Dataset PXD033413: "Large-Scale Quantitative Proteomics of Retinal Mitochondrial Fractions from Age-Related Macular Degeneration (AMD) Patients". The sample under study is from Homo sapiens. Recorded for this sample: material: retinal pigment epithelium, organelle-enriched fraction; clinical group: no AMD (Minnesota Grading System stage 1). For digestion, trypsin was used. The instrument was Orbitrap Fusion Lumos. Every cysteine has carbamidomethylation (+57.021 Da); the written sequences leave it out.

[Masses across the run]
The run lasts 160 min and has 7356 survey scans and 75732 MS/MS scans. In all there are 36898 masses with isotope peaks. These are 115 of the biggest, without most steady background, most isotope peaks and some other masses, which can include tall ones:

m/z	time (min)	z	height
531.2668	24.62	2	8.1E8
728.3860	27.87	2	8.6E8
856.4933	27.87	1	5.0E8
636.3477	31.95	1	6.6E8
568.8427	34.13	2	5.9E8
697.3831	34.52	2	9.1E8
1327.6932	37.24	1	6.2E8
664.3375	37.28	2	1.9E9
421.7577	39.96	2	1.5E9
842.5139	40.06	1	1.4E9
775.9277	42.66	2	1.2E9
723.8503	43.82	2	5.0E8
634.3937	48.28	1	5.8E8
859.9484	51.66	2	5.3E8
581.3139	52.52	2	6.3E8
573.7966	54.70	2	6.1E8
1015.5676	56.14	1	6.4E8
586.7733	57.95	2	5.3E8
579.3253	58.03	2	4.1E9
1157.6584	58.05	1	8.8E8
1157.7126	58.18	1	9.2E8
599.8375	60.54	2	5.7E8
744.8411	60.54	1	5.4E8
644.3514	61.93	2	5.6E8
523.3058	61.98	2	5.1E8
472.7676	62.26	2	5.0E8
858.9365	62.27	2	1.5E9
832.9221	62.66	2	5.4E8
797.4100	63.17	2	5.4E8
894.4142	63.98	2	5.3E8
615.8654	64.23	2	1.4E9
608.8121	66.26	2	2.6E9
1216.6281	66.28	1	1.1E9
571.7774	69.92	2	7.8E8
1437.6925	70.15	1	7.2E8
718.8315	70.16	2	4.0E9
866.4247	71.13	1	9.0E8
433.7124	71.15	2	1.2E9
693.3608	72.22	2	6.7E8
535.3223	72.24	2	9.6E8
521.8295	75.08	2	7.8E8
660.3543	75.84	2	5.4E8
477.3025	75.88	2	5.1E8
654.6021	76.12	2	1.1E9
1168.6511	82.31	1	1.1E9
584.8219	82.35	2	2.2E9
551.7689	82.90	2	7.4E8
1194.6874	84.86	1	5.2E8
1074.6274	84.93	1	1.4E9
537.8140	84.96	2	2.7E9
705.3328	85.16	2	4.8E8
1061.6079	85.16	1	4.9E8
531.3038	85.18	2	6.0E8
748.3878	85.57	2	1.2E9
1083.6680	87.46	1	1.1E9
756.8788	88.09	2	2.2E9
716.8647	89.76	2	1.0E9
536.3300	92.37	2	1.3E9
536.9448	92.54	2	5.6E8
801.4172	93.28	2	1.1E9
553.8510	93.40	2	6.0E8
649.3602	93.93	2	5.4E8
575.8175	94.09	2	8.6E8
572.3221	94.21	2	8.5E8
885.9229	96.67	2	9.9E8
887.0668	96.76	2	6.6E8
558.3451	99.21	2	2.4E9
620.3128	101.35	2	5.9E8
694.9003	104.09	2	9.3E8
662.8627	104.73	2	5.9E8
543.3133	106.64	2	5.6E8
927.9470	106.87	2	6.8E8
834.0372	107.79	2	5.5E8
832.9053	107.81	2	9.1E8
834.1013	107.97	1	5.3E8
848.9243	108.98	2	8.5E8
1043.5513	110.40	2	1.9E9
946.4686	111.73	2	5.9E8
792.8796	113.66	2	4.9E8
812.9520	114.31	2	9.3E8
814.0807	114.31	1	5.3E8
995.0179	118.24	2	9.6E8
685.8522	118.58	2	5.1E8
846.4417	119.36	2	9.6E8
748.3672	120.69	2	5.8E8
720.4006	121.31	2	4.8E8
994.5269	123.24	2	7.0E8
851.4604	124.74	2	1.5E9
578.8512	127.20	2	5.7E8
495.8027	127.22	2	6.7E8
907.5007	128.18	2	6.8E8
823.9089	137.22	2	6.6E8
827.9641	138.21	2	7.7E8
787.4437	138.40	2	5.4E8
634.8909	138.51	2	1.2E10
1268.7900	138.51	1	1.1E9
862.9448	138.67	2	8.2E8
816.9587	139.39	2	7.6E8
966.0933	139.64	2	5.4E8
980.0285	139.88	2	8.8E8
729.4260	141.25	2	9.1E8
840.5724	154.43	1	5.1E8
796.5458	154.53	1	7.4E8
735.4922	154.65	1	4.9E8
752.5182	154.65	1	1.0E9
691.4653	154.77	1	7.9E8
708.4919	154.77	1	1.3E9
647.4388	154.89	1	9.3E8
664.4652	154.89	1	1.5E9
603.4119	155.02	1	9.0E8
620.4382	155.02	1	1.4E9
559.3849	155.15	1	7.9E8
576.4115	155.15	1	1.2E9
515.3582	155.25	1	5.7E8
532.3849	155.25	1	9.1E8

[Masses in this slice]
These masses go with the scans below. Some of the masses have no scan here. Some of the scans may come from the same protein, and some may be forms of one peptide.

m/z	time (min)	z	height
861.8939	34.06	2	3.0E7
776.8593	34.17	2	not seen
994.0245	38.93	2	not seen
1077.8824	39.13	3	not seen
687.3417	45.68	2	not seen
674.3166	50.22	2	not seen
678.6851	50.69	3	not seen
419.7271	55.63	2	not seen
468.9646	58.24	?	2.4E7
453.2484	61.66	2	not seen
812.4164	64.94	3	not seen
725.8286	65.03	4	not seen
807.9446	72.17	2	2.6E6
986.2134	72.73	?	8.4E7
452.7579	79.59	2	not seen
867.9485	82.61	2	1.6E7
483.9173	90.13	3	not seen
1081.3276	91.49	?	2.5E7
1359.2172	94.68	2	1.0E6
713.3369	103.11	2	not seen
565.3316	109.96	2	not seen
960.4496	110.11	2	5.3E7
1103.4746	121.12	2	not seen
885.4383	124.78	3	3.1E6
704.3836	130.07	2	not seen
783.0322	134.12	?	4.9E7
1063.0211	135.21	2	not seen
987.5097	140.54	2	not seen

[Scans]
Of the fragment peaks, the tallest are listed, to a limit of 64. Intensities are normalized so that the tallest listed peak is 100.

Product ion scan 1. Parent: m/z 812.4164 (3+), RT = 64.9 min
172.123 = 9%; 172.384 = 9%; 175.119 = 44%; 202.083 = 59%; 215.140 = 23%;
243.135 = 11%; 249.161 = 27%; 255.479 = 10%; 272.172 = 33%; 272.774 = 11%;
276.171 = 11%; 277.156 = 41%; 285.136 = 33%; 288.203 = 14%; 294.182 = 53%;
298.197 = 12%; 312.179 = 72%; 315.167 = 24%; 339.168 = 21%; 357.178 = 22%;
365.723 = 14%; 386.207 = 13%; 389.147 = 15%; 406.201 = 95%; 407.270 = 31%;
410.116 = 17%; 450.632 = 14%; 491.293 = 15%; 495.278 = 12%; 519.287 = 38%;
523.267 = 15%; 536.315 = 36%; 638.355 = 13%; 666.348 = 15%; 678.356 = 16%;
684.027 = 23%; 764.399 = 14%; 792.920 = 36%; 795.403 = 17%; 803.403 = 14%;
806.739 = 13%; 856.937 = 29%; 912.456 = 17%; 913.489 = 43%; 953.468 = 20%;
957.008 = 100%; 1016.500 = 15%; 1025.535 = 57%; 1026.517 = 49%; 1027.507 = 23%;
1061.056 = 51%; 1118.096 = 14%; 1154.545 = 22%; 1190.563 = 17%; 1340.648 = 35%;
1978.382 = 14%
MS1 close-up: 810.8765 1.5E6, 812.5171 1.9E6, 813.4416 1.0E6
Assigned peaks: 175.119: y1, 202.083: b2, 315.167: b3, 386.207: b4, 523.267: b5, 792.920: y13++, 803.403: b15++, 806.739: precursor-NH3+++, 856.937: y14++, 913.489: y15++, 957.008: y16++, 1025.535: y17++, 1061.056: y18++
Likeliest peptide: SNLAHSLQVAQQQAEELRQER
Reliability: fairly confident
Not ruled out: none in contention
Source protein: Rootletin (CROCC, Q5TZA2)

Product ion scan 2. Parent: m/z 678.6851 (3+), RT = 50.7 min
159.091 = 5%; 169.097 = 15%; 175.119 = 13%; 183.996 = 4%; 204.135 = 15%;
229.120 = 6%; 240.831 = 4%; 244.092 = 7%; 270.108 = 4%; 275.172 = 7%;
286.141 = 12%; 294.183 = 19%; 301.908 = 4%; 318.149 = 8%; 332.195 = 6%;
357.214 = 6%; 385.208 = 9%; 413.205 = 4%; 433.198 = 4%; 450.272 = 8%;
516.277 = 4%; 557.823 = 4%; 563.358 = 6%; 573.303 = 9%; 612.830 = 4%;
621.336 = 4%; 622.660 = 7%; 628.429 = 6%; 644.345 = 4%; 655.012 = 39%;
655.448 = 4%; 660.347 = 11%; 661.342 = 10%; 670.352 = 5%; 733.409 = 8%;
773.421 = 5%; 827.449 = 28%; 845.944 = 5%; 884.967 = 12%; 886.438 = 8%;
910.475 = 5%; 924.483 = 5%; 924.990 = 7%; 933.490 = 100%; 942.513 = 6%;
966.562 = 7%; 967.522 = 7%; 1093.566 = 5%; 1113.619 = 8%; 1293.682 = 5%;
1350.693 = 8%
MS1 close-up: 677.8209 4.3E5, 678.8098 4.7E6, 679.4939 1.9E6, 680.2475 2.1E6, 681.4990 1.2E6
Assigned peaks: 169.097: b2, 204.135: y2, 270.108: int(PDG), 275.172: y3, 332.195: y4, 357.214: int(VLSG), 516.277: y6, 573.303: y7, 622.660: y20+++, 655.012: y21+++, 660.347: y8, 733.409: y16++, 773.421: y9, 827.449: y18++, 884.967: y19++, 924.483: y20-H2O++, 924.990: y20-NH3++, 933.490: y20++
Likeliest peptide: APPDGMSGPRPVVLSGPSGAGK
Reliability: fairly confident
Not ruled out: none in contention
Source protein: Isoform 2 of Guanylate kinase (GUK1, Q16774-2) (or a close relative)

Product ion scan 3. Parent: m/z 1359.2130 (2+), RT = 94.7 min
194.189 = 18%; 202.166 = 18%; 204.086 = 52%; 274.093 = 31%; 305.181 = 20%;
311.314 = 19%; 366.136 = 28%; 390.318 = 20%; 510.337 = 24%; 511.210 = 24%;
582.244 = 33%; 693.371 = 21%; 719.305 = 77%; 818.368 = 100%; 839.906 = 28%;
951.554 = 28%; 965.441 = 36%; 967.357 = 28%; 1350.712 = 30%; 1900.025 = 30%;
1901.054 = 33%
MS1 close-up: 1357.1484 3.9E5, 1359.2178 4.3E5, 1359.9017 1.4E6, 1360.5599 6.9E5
Assigned peaks: 510.337: y4, 511.210: b5, 582.244: b6, 719.305: b7, 818.368: b8, 839.906: b16-NH3++, 951.554: y8, 965.441: b9, 1350.712: precursor-NH3++, 1900.025: y17
Likeliest peptide: AAAHCAHVFTTVSQITAIEAQHLLK
Reliability: fairly confident
Not ruled out: none in contention
Source protein: Glycogen [starch] synthase, muscle (GYS1, P13807)

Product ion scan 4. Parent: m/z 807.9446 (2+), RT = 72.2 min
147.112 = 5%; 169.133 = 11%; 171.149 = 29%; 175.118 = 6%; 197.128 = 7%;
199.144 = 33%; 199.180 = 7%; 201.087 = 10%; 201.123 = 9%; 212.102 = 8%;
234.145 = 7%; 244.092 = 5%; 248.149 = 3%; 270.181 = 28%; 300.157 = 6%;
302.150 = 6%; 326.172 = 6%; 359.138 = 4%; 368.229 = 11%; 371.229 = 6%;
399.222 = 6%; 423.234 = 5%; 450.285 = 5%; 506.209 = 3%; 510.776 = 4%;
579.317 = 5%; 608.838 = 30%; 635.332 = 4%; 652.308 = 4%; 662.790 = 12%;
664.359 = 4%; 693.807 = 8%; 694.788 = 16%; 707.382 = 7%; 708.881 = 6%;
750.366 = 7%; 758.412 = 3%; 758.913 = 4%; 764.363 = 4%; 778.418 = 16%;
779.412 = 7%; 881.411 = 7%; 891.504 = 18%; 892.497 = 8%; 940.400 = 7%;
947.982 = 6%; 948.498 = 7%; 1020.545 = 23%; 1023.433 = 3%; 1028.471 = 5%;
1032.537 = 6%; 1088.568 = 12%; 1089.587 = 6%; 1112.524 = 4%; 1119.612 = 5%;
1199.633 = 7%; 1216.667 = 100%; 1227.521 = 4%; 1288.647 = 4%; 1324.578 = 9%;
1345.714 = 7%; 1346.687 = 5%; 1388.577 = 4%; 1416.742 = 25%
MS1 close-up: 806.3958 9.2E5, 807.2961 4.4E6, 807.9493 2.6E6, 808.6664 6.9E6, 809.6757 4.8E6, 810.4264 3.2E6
Assigned peaks: 147.112: y1, 169.133: int(PV-CO), 171.149: a2, 197.128: int(PV), 199.144: b2, 201.087: int(AE), 270.181: b3, 300.157: int(VAE), 326.172: int(EPV), 371.229: a4, 399.222: b4, 450.285: y3, 510.776: y8++, 579.317: y4, 608.838: y10++, 664.359: y11-H2O++, 707.382: y5, 708.881: y12++, 758.412: y13++, 758.913: y13++ M+1, 778.418: y6, 891.504: y7, 1020.545: y8, 1119.612: y9, 1199.633: y10-NH3, 1216.667: y10, 1345.714: y11, 1416.742: y12
Likeliest peptide: VVAEPVELAQEFRK
Reliability: confident
Not ruled out: none in contention
Source protein: NADH dehydrogenase [ubiquinone] iron-sulfur protein 3, mitochondrial (NDUFS3, O75489)

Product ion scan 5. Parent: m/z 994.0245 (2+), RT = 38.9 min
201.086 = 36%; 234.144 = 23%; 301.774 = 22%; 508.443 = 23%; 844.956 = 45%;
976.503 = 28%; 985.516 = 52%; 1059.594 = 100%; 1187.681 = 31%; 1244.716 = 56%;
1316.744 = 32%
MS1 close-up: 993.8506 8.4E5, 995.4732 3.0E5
Assigned peaks: 201.086: b2, 234.144: y2, 985.516: precursor-NH3++, 1059.594: y9, 1187.681: y10, 1244.716: y11
Likeliest peptide: EAVSGPMAGKPFRPQSLSK
Reliability: fairly confident
Not ruled out: none in contention
Source protein: Uncharacterized protein FLJ45252 (Q6ZSR9)

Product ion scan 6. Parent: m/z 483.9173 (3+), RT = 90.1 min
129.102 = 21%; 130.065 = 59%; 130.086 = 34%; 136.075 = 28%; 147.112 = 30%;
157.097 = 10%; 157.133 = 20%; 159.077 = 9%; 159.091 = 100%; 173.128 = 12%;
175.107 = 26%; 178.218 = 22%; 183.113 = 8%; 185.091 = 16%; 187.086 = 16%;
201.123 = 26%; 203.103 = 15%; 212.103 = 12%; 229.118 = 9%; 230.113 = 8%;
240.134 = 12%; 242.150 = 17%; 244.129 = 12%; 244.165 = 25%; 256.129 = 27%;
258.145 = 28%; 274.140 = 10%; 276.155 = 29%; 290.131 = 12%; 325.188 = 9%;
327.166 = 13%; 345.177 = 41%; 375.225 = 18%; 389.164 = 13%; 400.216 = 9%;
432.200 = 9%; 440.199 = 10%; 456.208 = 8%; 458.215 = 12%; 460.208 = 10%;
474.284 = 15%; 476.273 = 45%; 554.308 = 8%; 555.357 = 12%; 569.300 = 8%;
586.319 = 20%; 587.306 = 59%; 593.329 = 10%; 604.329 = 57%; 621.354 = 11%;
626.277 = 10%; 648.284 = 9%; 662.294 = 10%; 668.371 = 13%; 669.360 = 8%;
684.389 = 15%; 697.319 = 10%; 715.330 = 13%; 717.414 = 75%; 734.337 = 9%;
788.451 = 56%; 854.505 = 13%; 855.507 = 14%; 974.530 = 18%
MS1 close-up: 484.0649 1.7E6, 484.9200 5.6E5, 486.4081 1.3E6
Assigned peaks: 129.102: y1-H2O, 130.086: y1-NH3, 147.112: y1, 159.091: immonium W, 173.128: int(TV-CO), 175.107: a2, 183.113: int(TV-H2O), 185.091: b2-H2O, 201.123: int(TV), 203.103: b2, 212.103: int(QT-H2O), 229.118: int(VE), 230.113: int(QT), 242.150: int(LQ), 244.129: int(TAA), 256.129: b3-H2O, 258.145: y2-H2O, 274.140: b3, 276.155: y2, 327.166: b4-H2O, 345.177: b4, 375.225: y3, 389.164: int(AMW), 476.273: y4, 586.319: y5-H2O, 587.306: y5-NH3, 604.329: y5, 662.294: b6, 715.330: b7-H2O, 717.414: y6, 788.451: y7, 974.530: y8
Likeliest peptide: TTAAMWALQTVEK
Reliability: confident
Not ruled out: none in contention
Source protein: Transmembrane protein 205 (TMEM205, Q6UW68)

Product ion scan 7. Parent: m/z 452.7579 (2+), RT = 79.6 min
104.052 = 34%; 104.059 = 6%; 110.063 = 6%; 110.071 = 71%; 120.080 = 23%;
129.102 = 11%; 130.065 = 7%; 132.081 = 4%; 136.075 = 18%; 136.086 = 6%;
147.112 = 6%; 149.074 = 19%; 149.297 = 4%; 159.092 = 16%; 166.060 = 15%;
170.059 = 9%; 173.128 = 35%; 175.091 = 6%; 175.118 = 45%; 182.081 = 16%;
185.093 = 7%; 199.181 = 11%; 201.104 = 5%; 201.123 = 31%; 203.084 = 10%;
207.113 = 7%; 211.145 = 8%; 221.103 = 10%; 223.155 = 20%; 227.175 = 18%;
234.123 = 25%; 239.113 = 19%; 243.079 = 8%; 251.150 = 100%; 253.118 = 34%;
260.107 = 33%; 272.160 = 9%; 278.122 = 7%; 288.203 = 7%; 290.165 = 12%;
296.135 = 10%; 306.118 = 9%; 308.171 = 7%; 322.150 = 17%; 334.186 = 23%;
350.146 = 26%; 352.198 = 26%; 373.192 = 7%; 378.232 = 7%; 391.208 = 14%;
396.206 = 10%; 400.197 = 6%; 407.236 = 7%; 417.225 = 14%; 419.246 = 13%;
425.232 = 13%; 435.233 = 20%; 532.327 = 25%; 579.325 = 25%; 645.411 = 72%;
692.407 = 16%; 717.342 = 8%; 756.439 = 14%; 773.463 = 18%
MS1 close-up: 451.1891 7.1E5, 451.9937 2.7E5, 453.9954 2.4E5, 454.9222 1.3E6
Assigned peaks: 104.052: immonium M, 175.118: y1, 243.079: b2-NH3, 260.107: b2, 288.203: y2, 373.192: b3, 419.246: y3, 532.327: y4, 645.411: y5, 756.439: y6-NH3, 773.463: y6
Likeliest peptide: MQILMIR
Reliability: confident
Not ruled out: none in contention
Source protein: Vascular endothelial growth factor B (VEGFB, P49765)

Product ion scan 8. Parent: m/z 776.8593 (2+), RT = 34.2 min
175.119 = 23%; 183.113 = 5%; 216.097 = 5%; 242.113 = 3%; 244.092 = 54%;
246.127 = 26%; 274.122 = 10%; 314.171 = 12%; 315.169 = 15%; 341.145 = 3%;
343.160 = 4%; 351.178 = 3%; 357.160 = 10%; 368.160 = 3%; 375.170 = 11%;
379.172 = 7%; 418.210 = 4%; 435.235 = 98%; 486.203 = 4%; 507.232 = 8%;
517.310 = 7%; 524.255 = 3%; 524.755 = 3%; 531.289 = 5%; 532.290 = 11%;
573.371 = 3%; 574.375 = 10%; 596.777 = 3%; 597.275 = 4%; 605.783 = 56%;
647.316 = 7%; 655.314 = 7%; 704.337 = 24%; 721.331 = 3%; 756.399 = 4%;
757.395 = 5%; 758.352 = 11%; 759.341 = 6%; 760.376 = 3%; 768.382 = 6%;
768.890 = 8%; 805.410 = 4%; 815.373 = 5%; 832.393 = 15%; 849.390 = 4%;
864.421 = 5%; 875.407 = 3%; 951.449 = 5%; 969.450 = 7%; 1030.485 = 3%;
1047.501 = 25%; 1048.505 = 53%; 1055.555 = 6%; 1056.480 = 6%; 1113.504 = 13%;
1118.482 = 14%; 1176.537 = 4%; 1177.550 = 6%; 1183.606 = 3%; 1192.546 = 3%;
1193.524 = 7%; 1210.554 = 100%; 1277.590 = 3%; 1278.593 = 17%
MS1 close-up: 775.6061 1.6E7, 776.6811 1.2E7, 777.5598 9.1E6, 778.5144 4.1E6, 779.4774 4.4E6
Assigned peaks: 175.119: y1, 216.097: a3, 242.113: int(PGS), 244.092: b3, 343.160: b4, 379.172: int(PGSH), 418.210: y3-NH3, 435.235: y3, 507.232: int(PGSHQ), 596.777: y11-H2O++, 597.275: y11-NH3++, 605.783: y11++, 647.316: y5, 655.314: y12++, 704.337: y6, 721.331: b8, 815.373: y7-NH3, 832.393: y7, 849.390: b9, 951.449: y8-H2O, 969.450: y8, 1056.480: y9, 1113.504: y10, 1118.482: b12, 1192.546: y11-H2O, 1193.524: y11-NH3, 1210.554: y11
Likeliest peptide: GGEVPGSHQGPDPYR
Reliability: confident
Not ruled out: none in contention
Source protein: Transmembrane protein 205 (TMEM205, Q6UW68)

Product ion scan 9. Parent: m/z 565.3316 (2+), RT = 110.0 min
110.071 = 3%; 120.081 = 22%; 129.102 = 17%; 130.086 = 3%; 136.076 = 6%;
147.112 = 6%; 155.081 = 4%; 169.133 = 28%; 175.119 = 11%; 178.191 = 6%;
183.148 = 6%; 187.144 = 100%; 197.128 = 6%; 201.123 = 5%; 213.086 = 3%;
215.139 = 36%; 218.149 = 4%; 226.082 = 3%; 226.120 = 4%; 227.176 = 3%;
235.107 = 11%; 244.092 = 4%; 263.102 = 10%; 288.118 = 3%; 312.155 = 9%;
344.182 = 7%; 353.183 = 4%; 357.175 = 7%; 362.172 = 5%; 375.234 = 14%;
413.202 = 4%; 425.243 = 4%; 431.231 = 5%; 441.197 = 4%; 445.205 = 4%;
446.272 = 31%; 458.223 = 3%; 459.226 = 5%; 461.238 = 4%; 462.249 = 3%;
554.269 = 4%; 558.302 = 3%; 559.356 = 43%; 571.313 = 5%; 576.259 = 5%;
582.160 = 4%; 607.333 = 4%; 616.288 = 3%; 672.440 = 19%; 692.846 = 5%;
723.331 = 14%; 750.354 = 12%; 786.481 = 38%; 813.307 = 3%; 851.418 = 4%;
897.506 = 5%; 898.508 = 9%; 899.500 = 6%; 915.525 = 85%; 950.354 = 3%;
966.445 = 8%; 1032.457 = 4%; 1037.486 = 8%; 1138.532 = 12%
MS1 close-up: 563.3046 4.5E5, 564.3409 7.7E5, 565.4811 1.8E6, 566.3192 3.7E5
Assigned peaks: 175.119: y1, 187.144: a2, 197.128: b2-H2O, 201.123: int(SI), 215.139: b2, 226.082: int(EN-H2O), 227.176: int(LL), 244.092: int(EN), 344.182: b3, 357.175: int(LEN), 375.234: y3, 441.197: b4-NH3, 446.272: y4, 458.223: b4, 559.356: y5, 571.313: b5, 672.440: y6, 786.481: y7, 897.506: y8-H2O, 915.525: y8
Likeliest peptide: TLENLLASIR
Reliability: confident
Not ruled out: none in contention
Source protein: Coiled-coil and C2 domain-containing protein 1A (CC2D1A, Q6P1N0)

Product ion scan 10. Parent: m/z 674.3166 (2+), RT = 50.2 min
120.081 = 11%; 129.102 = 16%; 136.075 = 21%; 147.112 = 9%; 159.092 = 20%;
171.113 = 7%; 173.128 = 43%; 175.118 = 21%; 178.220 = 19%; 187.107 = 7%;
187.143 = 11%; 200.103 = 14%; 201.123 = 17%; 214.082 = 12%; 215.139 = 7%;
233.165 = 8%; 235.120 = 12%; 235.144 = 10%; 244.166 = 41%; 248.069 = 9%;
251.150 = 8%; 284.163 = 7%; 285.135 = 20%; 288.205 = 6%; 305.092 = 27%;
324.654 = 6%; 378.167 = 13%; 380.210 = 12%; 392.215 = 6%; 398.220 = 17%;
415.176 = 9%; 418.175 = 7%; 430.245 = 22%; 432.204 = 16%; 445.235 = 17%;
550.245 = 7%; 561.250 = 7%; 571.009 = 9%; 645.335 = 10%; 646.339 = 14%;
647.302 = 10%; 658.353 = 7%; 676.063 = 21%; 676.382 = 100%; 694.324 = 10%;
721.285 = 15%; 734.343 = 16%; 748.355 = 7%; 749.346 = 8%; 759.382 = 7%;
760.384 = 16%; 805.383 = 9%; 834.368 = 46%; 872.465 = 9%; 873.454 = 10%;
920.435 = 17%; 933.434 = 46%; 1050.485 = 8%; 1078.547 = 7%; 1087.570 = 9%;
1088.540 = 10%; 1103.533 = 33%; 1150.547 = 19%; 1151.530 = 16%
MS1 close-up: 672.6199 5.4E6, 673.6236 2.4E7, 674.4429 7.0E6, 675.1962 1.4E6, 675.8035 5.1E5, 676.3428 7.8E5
Assigned peaks: no ion series assigned
Likeliest peptide: unassigned

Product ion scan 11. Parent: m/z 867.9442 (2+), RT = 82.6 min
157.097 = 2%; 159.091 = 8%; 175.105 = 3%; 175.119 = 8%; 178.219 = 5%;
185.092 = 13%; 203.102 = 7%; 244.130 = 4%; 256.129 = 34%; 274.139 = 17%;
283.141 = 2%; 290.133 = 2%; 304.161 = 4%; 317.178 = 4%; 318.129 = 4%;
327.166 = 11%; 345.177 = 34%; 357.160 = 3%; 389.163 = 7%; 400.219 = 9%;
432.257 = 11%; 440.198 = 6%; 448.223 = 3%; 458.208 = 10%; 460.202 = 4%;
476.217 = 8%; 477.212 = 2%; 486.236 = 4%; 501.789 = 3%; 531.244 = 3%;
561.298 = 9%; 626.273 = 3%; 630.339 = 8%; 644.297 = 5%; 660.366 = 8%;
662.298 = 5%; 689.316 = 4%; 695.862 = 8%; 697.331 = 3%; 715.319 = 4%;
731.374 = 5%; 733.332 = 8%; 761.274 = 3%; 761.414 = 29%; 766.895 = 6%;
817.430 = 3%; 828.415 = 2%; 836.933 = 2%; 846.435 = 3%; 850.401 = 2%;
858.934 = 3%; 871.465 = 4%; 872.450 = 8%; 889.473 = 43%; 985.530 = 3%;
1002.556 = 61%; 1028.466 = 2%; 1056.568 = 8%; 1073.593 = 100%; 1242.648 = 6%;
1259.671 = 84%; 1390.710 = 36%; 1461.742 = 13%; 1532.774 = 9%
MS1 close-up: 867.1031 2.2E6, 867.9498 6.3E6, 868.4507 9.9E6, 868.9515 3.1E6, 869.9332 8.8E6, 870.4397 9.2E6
Relative to scan 6, the neutral mass is about 285.14 Da heavier. Shared peaks include scan 6's b2, b3, b4 and b6. Moved by the same mass: scan 6's y1 to 432.257 (y3 here), y2 to 561.298 (y4 here), y3 to 660.366 (y5 here), y4 to 761.414 (y6 here), y5 to 889.473 (y7 here).
Assigned peaks: 159.091: immonium W, 175.105: a2, 175.119: y1, 185.092: b2-H2O, 203.102: b2, 244.130: int(TAA), 256.129: b3-H2O, 274.139: b3, 290.133: int(MW-CO), 304.161: y2, 318.129: int(MW), 327.166: b4-H2O, 345.177: b4, 389.163: int(AMW), 432.257: y3, 448.223: a5, 458.208: b5-H2O, 460.202: int(AAMW), 476.217: b5, 561.298: y4, 630.339: y10++, 660.366: y5, 662.298: b6, 695.862: y11++, 715.319: b7-H2O, 731.374: y12++, 733.332: b7, 761.414: y6, 766.895: y13++, 858.934: precursor-H2O++, 871.465: y7-H2O, 872.450: y7-NH3, 889.473: y7, 985.530: y8-NH3, 1002.556: y8, 1056.568: y9-NH3, 1073.593: y9, 1242.648: y10-NH3, 1259.671: y10, 1390.710: y11, 1461.742: y12, 1532.774: y13
Likeliest peptide: TTAAMWALQTVEKER
Reliability: confident
Not ruled out: none in contention
Source protein: Transmembrane protein 205 (TMEM205, Q6UW68)

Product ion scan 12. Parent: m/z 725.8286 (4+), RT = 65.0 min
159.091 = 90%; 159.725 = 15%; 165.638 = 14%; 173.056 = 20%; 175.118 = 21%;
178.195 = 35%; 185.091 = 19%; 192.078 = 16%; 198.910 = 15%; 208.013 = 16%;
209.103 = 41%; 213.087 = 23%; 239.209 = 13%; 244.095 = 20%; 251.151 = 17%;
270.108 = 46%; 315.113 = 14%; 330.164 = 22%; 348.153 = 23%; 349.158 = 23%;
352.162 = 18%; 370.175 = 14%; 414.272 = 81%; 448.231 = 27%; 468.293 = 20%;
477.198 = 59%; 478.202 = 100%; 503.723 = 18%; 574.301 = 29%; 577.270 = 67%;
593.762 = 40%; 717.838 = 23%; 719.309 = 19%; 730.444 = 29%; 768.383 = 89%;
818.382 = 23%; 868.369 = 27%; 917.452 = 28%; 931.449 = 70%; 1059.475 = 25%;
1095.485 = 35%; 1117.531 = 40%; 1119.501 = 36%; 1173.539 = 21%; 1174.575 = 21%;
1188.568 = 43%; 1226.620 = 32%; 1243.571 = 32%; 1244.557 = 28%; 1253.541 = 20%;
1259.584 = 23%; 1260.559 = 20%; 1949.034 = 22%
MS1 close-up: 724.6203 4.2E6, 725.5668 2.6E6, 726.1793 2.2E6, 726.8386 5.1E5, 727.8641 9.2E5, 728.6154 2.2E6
Assigned peaks: 159.091: immonium W, 244.095: int(N[+0.9840]GA), 270.108: b3, 315.113: int(CPG), 414.272: y4, 574.301: y5, 768.383: y7, 931.449: y8, 1059.475: y18++, 1095.485: b22++, 1117.531: y9, 1119.501: b13, 1188.568: y10, 1243.571: y23-NH3++, 1259.584: y11
Likeliest peptide: GPN[+0.9840]GASAGVAAQHSQCFAAWYGHCPGLK
Reliability: fairly confident
Not ruled out: none in contention
Source protein: Pyruvate dehydrogenase E1 component subunit beta, mitochondrial (PDHB, P11177)

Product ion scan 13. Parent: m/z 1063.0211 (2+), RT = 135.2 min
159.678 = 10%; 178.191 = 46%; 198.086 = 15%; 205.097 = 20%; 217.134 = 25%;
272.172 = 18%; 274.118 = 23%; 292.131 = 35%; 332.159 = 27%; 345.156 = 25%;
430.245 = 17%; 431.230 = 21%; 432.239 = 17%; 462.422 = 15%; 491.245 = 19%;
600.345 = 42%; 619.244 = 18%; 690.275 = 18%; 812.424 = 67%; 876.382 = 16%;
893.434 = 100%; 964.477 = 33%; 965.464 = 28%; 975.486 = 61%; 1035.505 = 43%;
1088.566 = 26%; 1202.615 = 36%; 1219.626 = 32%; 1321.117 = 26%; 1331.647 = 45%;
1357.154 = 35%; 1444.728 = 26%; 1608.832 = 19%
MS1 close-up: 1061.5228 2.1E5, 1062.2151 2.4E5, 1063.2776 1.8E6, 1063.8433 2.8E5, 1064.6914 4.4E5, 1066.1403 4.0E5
Assigned peaks: 217.134: a2, 272.172: y2, 332.159: b3, 600.345: y5, 812.424: y7, 975.486: y8, 1088.566: y9, 1202.615: y10, 1331.647: y11, 1444.728: y12
Likeliest peptide: PFSWYLENIYPDSQIPR
Reliability: confident
Not ruled out: none in contention
Source protein: Polypeptide N-acetylgalactosaminyltransferase 1 (GALNT1, Q10472) (or a close relative)

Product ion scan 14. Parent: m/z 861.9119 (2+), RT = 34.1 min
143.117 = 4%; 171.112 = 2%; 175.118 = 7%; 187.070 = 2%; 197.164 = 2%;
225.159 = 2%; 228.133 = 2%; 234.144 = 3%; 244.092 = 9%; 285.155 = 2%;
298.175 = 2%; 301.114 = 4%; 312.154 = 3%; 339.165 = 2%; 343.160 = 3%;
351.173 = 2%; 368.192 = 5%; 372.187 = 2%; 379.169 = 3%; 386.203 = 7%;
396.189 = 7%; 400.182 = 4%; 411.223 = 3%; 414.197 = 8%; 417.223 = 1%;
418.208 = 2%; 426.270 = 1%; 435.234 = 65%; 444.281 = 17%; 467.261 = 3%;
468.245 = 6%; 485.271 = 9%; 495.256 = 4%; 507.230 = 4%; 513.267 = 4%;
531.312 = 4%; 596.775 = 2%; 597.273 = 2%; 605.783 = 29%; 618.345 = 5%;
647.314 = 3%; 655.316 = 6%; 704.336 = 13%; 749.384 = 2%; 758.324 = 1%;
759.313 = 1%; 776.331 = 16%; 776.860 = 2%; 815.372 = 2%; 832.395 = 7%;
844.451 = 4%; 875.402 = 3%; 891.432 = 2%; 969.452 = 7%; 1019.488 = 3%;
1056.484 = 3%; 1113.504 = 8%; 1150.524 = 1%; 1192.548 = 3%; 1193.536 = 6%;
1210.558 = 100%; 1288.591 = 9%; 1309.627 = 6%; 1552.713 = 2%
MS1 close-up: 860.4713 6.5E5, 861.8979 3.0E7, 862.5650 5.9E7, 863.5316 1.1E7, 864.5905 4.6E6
Compared with scan 8, this peptide measures about 170.11 Da heavier. The peaks in common include that scan's y6, y7, y8, y9, y10, y11, y11++ and y12++. Shifted by that mass: that scan's b3 to 414.197 (b5 here), b4 to 513.267 (b6 here), b8 to 891.432 (b10 here), b9 to 1019.488 (b11 here), b12 to 1288.591 (b14 here).
Assigned peaks: 143.117: a2, 171.112: b2, 175.118: y1, 187.070: int(GE), 228.133: b3, 244.092: int(GGE), 285.155: b4, 343.160: int(GGEV), 379.169: int(PGSH), 386.203: a5, 396.189: b5-H2O, 414.197: b5, 417.223: y3-H2O, 418.208: y3-NH3, 435.234: y3, 485.271: a6, 495.256: b6-H2O, 507.230: int(PGSHQ), 513.267: b6, 596.775: y11-H2O++, 597.273: y11-NH3++, 605.783: y11++, 647.314: y5, 655.316: y12++, 704.336: y6, 776.860: y15++, 815.372: y7-NH3, 832.395: y7, 891.432: b10, 969.452: y8, 1019.488: b11, 1056.484: y9, 1113.504: y10, 1192.548: y11-H2O, 1193.536: y11-NH3, 1210.558: y11, 1288.591: b14, 1309.627: y12, 1552.713: y15
Likeliest peptide: GLGGEVPGSHQGPDPYR
Reliability: confident
Not ruled out: none in contention
Source protein: Transmembrane protein 205 (TMEM205, Q6UW68)

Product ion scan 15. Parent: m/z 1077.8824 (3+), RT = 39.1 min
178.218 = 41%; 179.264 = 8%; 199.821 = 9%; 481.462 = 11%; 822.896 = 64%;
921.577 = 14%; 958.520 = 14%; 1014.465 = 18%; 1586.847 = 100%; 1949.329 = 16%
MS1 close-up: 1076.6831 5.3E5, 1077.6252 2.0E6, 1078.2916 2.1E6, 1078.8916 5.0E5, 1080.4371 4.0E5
Assigned peaks: 822.896: y14++, 1586.847: b15
Likeliest peptide: LQLQDAGPARTYKGSLDCLAQIYGHEGLR as its M+1 isotope
Reliability: tentative
Not ruled out: none in contention
Source protein: Mitochondrial basic amino acids transporter (SLC25A29, Q8N8R3), if the peptide is right

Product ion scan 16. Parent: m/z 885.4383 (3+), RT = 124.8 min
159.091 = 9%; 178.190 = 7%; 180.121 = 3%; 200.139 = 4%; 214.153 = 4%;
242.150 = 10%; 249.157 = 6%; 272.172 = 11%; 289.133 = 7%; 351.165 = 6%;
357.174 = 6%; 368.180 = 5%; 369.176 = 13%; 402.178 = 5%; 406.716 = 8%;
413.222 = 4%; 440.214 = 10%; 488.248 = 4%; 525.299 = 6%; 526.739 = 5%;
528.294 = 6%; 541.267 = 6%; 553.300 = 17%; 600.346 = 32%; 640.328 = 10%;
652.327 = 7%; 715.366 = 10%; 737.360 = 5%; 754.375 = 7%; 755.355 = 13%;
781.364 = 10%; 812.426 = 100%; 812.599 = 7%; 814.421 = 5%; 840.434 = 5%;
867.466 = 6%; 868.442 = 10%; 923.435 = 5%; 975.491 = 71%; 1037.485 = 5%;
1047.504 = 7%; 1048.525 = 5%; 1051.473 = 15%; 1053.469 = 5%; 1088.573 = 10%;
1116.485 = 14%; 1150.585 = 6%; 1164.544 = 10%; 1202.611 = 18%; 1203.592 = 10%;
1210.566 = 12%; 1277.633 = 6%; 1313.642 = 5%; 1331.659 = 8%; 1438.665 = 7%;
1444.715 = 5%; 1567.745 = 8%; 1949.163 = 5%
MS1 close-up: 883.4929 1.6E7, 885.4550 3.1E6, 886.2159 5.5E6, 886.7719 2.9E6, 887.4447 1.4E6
Against scan 13, the neutral mass is about 529.27 Da heavier. Shared peaks include that scan's y2, y5, y7, y8, y9, y10 and y11.
Assigned peaks: 159.091: immonium W, 214.153: a2, 242.150: b2, 272.172: y2, 289.133: int(CK), 357.174: int(LEN), 402.178: b3, 406.716: y7++, 488.248: y8++, 600.346: y5, 715.366: y6, 812.426: y7, 975.491: y8, 1047.504: b8, 1088.573: y9, 1202.611: y10, 1210.566: b9, 1313.642: y11-H2O, 1331.659: y11
Likeliest peptide: LQCKPFSWYLENIYPDSQIPR
Reliability: confident
Not ruled out: none in contention
Source protein: Polypeptide N-acetylgalactosaminyltransferase 1 (GALNT1, Q10472)

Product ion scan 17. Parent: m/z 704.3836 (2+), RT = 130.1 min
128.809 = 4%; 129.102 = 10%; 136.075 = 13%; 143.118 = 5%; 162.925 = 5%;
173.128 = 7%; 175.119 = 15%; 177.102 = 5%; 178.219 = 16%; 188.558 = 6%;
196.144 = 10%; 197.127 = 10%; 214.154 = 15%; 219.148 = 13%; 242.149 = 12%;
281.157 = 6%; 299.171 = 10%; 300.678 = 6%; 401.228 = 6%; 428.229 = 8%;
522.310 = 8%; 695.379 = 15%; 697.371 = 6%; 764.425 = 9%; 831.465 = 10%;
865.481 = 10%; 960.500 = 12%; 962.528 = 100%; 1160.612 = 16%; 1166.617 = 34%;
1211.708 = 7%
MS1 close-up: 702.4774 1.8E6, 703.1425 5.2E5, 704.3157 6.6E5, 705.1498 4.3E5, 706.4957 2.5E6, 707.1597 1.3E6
Assigned peaks: 136.075: immonium Y, 175.119: y1, 214.154: a2, 242.149: b2, 281.157: b3-H2O, 299.171: b3, 428.229: b4-H2O, 695.379: precursor-H2O++, 764.425: y6, 865.481: y7, 962.528: y8, 1166.617: y10
Likeliest peptide: QLGFPTLEAYLR
Reliability: confident
Not ruled out: none in contention
Source protein: Tudor domain-containing protein 7 (TDRD7, Q8NHU6)

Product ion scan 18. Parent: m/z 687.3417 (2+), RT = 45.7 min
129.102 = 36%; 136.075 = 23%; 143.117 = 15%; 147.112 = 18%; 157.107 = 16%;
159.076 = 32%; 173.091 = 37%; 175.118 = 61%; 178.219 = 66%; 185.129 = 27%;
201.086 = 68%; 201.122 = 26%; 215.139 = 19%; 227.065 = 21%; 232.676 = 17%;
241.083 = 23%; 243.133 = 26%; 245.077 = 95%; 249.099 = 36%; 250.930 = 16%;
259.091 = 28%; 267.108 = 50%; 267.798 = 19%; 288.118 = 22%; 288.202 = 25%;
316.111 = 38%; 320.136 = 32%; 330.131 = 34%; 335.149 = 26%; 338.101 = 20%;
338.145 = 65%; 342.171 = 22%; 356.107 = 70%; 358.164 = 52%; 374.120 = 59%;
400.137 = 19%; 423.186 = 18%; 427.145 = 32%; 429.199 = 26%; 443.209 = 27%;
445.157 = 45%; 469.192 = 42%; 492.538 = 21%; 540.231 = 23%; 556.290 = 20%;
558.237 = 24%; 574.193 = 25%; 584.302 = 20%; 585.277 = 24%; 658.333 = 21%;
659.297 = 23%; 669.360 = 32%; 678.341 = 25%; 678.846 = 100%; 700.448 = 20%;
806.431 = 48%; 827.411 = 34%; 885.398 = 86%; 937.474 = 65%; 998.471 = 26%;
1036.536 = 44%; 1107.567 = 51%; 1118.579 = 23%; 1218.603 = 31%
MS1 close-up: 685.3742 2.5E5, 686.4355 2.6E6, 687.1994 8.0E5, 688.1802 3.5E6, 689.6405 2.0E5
Assigned peaks: 136.075: immonium Y, 157.107: y1-H2O, 175.118: y1, 249.099: b2-H2O, 267.108: b2, 320.136: b3-H2O, 338.145: b3, 556.290: y4, 669.360: y5, 678.341: precursor-H2O++, 806.431: y6, 937.474: y7, 1036.536: y8, 1107.567: y9
Likeliest peptide: EHAVMHLFYAR
Reliability: confident
Not ruled out: none in contention
Source protein: Leucine--tRNA ligase, mitochondrial (LARS2, Q15031)

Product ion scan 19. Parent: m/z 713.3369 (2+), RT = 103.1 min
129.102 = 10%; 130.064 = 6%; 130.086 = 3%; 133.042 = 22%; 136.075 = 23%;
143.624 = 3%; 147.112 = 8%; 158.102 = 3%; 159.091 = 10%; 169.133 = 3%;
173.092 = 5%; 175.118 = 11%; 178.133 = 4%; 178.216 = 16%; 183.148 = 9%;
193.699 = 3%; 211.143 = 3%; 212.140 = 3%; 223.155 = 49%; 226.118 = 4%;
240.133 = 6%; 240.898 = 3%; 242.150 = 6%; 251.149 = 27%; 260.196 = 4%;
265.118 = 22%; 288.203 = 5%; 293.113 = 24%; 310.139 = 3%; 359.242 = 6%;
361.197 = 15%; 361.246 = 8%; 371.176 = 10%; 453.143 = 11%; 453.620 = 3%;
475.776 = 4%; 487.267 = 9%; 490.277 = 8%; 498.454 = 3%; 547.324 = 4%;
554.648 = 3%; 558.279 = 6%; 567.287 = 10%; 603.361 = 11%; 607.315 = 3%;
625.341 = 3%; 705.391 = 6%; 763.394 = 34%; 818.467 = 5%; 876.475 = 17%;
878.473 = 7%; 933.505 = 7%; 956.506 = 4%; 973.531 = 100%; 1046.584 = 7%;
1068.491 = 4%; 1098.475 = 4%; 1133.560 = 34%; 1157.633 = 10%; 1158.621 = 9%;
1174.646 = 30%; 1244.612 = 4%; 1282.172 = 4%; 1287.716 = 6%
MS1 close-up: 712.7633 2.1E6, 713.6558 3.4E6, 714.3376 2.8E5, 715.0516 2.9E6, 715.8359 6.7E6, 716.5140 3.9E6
Assigned peaks: 133.042: immonium C(cam), 136.075: immonium Y, 175.118: y1, 183.148: int(PI-CO), 211.143: int(PI), 265.118: a2, 288.203: y2, 293.113: b2, 359.242: y3, 371.176: int(CPI), 453.143: b3, 487.267: y8++, 490.277: y4, 567.287: y9++, 603.361: y5, 763.394: y6, 876.475: y7, 956.506: y8-NH3, 973.531: y8, 1133.560: y9, 1244.612: y10-H2O
Likeliest peptide: YECPICLMALR
Reliability: confident
Not ruled out: none in contention
Source protein: TNF receptor-associated factor 6 (TRAF6, Q9Y4K3)
Probably mixed in: HIQIDLSAWTLK (2+, m/z 712.90): 147.112: y1, 251.149: b2, 260.196: y2, 361.246: y3, 547.324: y4, 607.315: b5, 705.391: y6, 878.473: b8, 933.505: y8, 1046.584: y9, 1174.646: y10

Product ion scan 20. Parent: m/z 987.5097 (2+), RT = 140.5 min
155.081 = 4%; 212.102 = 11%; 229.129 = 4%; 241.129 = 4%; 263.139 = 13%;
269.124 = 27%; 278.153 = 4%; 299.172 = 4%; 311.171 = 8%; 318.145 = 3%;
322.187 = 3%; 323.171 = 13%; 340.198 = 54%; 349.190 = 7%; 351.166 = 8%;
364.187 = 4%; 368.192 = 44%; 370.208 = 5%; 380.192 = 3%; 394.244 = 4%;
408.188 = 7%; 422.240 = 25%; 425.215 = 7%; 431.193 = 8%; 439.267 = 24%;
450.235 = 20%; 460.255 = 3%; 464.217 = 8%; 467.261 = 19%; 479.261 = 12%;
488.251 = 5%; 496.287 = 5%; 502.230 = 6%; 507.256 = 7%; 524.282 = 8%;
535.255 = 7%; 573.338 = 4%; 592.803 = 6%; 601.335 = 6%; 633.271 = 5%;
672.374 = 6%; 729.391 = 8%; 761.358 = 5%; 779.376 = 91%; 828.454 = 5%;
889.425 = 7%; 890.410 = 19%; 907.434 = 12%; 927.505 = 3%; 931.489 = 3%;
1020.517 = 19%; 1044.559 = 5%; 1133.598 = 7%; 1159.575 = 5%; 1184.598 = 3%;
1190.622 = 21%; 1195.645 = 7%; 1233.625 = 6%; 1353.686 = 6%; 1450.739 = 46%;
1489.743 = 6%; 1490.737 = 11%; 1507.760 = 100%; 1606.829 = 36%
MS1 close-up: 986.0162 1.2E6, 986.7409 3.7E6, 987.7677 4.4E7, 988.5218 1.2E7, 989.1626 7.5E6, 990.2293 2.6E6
Assigned peaks: 155.081: b2, 212.102: int(PN), 241.129: a3, 269.124: b3, 278.153: y2, 311.171: int(PNV), 318.145: int(GPY), 340.198: a4, 349.190: y3, 351.166: b4-NH3, 368.192: b4, 370.208: int(NVVG), 431.193: int(PFAD), 439.267: a5, 450.235: b5-NH3, 464.217: y4, 467.261: b5, 496.287: a6, 502.230: int(PFADA), 507.256: b6-NH3, 524.282: b6, 535.255: y5, 633.271: int(PFADAM), 672.374: int(PYGLLQ), 761.358: y7-H2O, 779.376: y7, 889.425: y8-H2O, 890.410: y8-NH3, 907.434: y8, 1020.517: y9, 1133.598: y10, 1190.622: y11, 1195.645: b12, 1353.686: y12, 1450.739: y13, 1489.743: y14-H2O, 1490.737: y14-NH3, 1507.760: y14, 1606.829: y15
Likeliest peptide: GPNVVGPYGLLQPFADAMK
Reliability: confident
Not ruled out: none in contention
Source protein: NADH-ubiquinone oxidoreductase chain 1 (MT-ND1, P03886)

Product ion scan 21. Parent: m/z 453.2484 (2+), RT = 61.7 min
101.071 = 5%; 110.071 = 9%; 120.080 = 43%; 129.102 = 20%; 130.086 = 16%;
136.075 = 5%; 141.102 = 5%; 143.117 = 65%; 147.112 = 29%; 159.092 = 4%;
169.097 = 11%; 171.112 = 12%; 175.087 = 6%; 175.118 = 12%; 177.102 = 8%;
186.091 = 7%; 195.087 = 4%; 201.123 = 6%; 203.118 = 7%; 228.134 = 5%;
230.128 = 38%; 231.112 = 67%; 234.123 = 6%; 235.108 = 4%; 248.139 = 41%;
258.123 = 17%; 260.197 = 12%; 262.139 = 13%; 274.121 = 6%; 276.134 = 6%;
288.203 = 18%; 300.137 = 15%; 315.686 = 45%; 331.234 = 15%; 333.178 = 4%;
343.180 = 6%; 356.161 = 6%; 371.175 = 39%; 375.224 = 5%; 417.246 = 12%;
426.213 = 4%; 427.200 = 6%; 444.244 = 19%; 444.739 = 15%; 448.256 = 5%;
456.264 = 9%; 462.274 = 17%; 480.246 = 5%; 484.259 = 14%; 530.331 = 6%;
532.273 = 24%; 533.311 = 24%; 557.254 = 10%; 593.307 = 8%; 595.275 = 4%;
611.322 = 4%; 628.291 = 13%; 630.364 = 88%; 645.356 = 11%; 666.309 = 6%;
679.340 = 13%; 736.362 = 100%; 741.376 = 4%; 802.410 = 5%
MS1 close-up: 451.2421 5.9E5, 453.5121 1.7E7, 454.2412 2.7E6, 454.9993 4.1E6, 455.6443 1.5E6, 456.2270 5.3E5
Assigned peaks: 101.071: a1, 120.080: immonium F, 129.102: y1-H2O, 130.086: y1-NH3, 141.102: int(PA-CO), 147.112: y1, 169.097: int(PA), 248.139: a2, 258.123: b2-H2O, 260.197: y2, 274.121: int(AMA), 276.134: b2, 300.137: int(PAM), 315.686: y6++, 331.234: y3, 356.161: b3-NH3, 371.175: int(PAMA), 426.213: b4-H2O, 427.200: b4-NH3, 444.244: precursor-H2O++, 444.739: precursor-NH3++, 462.274: y4, 484.259: int(PAMAL), 533.311: y5, 557.254: b5-H2O, 628.291: b6-H2O, 630.364: y6, 741.376: b7-H2O
Likeliest peptide: QFPAMALK
Reliability: confident
Not ruled out: none in contention
Source protein: Serine/threonine-protein kinase Sgk3 (SGK3, Q96BR1)

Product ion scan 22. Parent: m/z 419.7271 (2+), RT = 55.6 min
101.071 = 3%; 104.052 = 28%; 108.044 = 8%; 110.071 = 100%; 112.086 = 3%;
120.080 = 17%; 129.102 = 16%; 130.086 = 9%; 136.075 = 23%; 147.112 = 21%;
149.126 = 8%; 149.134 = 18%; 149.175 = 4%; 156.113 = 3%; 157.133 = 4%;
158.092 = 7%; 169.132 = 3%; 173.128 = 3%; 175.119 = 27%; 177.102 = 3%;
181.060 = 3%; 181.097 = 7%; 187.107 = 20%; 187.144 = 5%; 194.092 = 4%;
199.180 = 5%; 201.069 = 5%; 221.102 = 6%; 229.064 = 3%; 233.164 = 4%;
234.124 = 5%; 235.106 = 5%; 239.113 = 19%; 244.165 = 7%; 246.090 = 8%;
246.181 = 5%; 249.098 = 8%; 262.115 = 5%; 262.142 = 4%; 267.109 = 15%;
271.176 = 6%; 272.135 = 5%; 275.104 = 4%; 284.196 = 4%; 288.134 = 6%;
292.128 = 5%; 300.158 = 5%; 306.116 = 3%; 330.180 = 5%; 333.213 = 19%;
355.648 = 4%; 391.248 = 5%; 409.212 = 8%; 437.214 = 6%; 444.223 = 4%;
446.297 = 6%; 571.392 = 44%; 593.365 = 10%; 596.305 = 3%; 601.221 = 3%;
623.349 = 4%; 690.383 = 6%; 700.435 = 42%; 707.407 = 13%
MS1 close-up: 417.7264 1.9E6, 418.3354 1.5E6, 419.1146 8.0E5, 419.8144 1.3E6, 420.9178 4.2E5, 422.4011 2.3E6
Assigned peaks: 104.052: immonium M, 120.080: immonium F, 129.102: y1-H2O, 130.086: y1-NH3, 147.112: y1, 229.064: b2-NH3, 246.090: b2, 246.181: y2, 333.213: y3, 446.297: y4, 593.365: y5, 690.383: y6-NH3, 707.407: y6
Likeliest peptide: MNFISVK
Reliability: confident
Not ruled out: none in contention
Source protein: Peroxisomal ATPase PEX1 (PEX1, O43933)

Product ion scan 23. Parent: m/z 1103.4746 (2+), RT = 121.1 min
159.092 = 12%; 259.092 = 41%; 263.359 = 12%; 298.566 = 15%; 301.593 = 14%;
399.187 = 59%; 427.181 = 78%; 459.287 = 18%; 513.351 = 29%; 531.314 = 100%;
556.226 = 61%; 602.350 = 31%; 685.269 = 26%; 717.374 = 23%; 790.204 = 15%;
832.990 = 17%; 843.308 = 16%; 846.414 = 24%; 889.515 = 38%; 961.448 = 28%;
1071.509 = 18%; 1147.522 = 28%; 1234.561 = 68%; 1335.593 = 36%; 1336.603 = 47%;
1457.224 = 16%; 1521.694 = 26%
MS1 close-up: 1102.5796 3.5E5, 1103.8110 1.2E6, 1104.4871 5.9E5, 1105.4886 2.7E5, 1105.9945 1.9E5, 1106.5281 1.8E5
Assigned peaks: 159.092: immonium W, 259.092: int(EE), 399.187: a4, 427.181: b4, 531.314: y5, 556.226: b5, 602.350: y6, 685.269: b6, 717.374: y7, 846.414: y8, 961.448: y9, 1147.522: y10, 1234.561: y11, 1335.593: y12, 1336.603: y12 M+1, 1521.694: y13
Likeliest peptide: [-17.0265]-QTDVEEWTSWDEDAPTSVK
Reliability: confident
Not ruled out: none in contention
Source protein: Receptor-binding cancer antigen expressed on SiSo cells (EBAG9, O00559)

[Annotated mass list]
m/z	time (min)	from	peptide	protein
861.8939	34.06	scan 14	GLGGEVPGSHQGPDPYR	TMEM205
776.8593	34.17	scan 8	GGEVPGSHQGPDPYR	TMEM205
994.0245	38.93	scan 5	EAVSGPMAGKPFRPQSLSK	Uncharacterized protein FLJ45252 (Q6ZSR9)
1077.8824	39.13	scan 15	LQLQDAGPARTYKGSLDCLAQIYGHEGLR as its M+1 isotope (only a guess)	SLC25A29, if the peptide is right
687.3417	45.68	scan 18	EHAVMHLFYAR	LARS2
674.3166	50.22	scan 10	unlabelled	-
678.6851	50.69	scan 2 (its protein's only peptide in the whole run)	APPDGMSGPRPVVLSGPSGAGK	GUK1 (or a close relative) (rests on one peptide)
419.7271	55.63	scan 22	MNFISVK	PEX1
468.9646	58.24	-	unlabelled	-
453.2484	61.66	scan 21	QFPAMALK	SGK3
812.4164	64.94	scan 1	SNLAHSLQVAQQQAEELRQER	CROCC
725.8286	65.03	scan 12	GPN[+0.9840]GASAGVAAQHSQCFAAWYGHCPGLK	PDHB
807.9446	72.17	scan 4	VVAEPVELAQEFRK	NDUFS3
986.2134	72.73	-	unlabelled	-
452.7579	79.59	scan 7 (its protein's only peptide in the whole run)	MQILMIR	VEGFB (rests on one peptide)
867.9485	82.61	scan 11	TTAAMWALQTVEKER	TMEM205
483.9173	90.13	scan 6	TTAAMWALQTVEK	TMEM205
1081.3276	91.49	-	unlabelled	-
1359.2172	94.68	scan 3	AAAHCAHVFTTVSQITAIEAQHLLK	GYS1
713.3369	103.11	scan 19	YECPICLMALR	TRAF6
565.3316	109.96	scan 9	TLENLLASIR	CC2D1A
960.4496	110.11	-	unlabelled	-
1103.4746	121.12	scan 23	[-17.0265]-QTDVEEWTSWDEDAPTSVK	EBAG9
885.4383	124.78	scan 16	LQCKPFSWYLENIYPDSQIPR	GALNT1
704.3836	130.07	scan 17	QLGFPTLEAYLR	TDRD7
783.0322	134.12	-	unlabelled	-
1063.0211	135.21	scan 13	PFSWYLENIYPDSQIPR	GALNT1 (or a close relative)
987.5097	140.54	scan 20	GPNVVGPYGLLQPFADAMK	MT-ND1

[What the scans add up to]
- Scans 6, 8, 11 and 14: 4 peptides of Transmembrane protein 205 (TMEM205, Q6UW68). These scans cover residues 110-141 of its 189 residues.
- Scans 13 and 16: 2 peptides of Polypeptide N-acetylgalactosaminyltransferase 1 (GALNT1, Q10472). These scans cover residues 406-426 of its 559 residues. 1 of the peptides could also come from a close relative.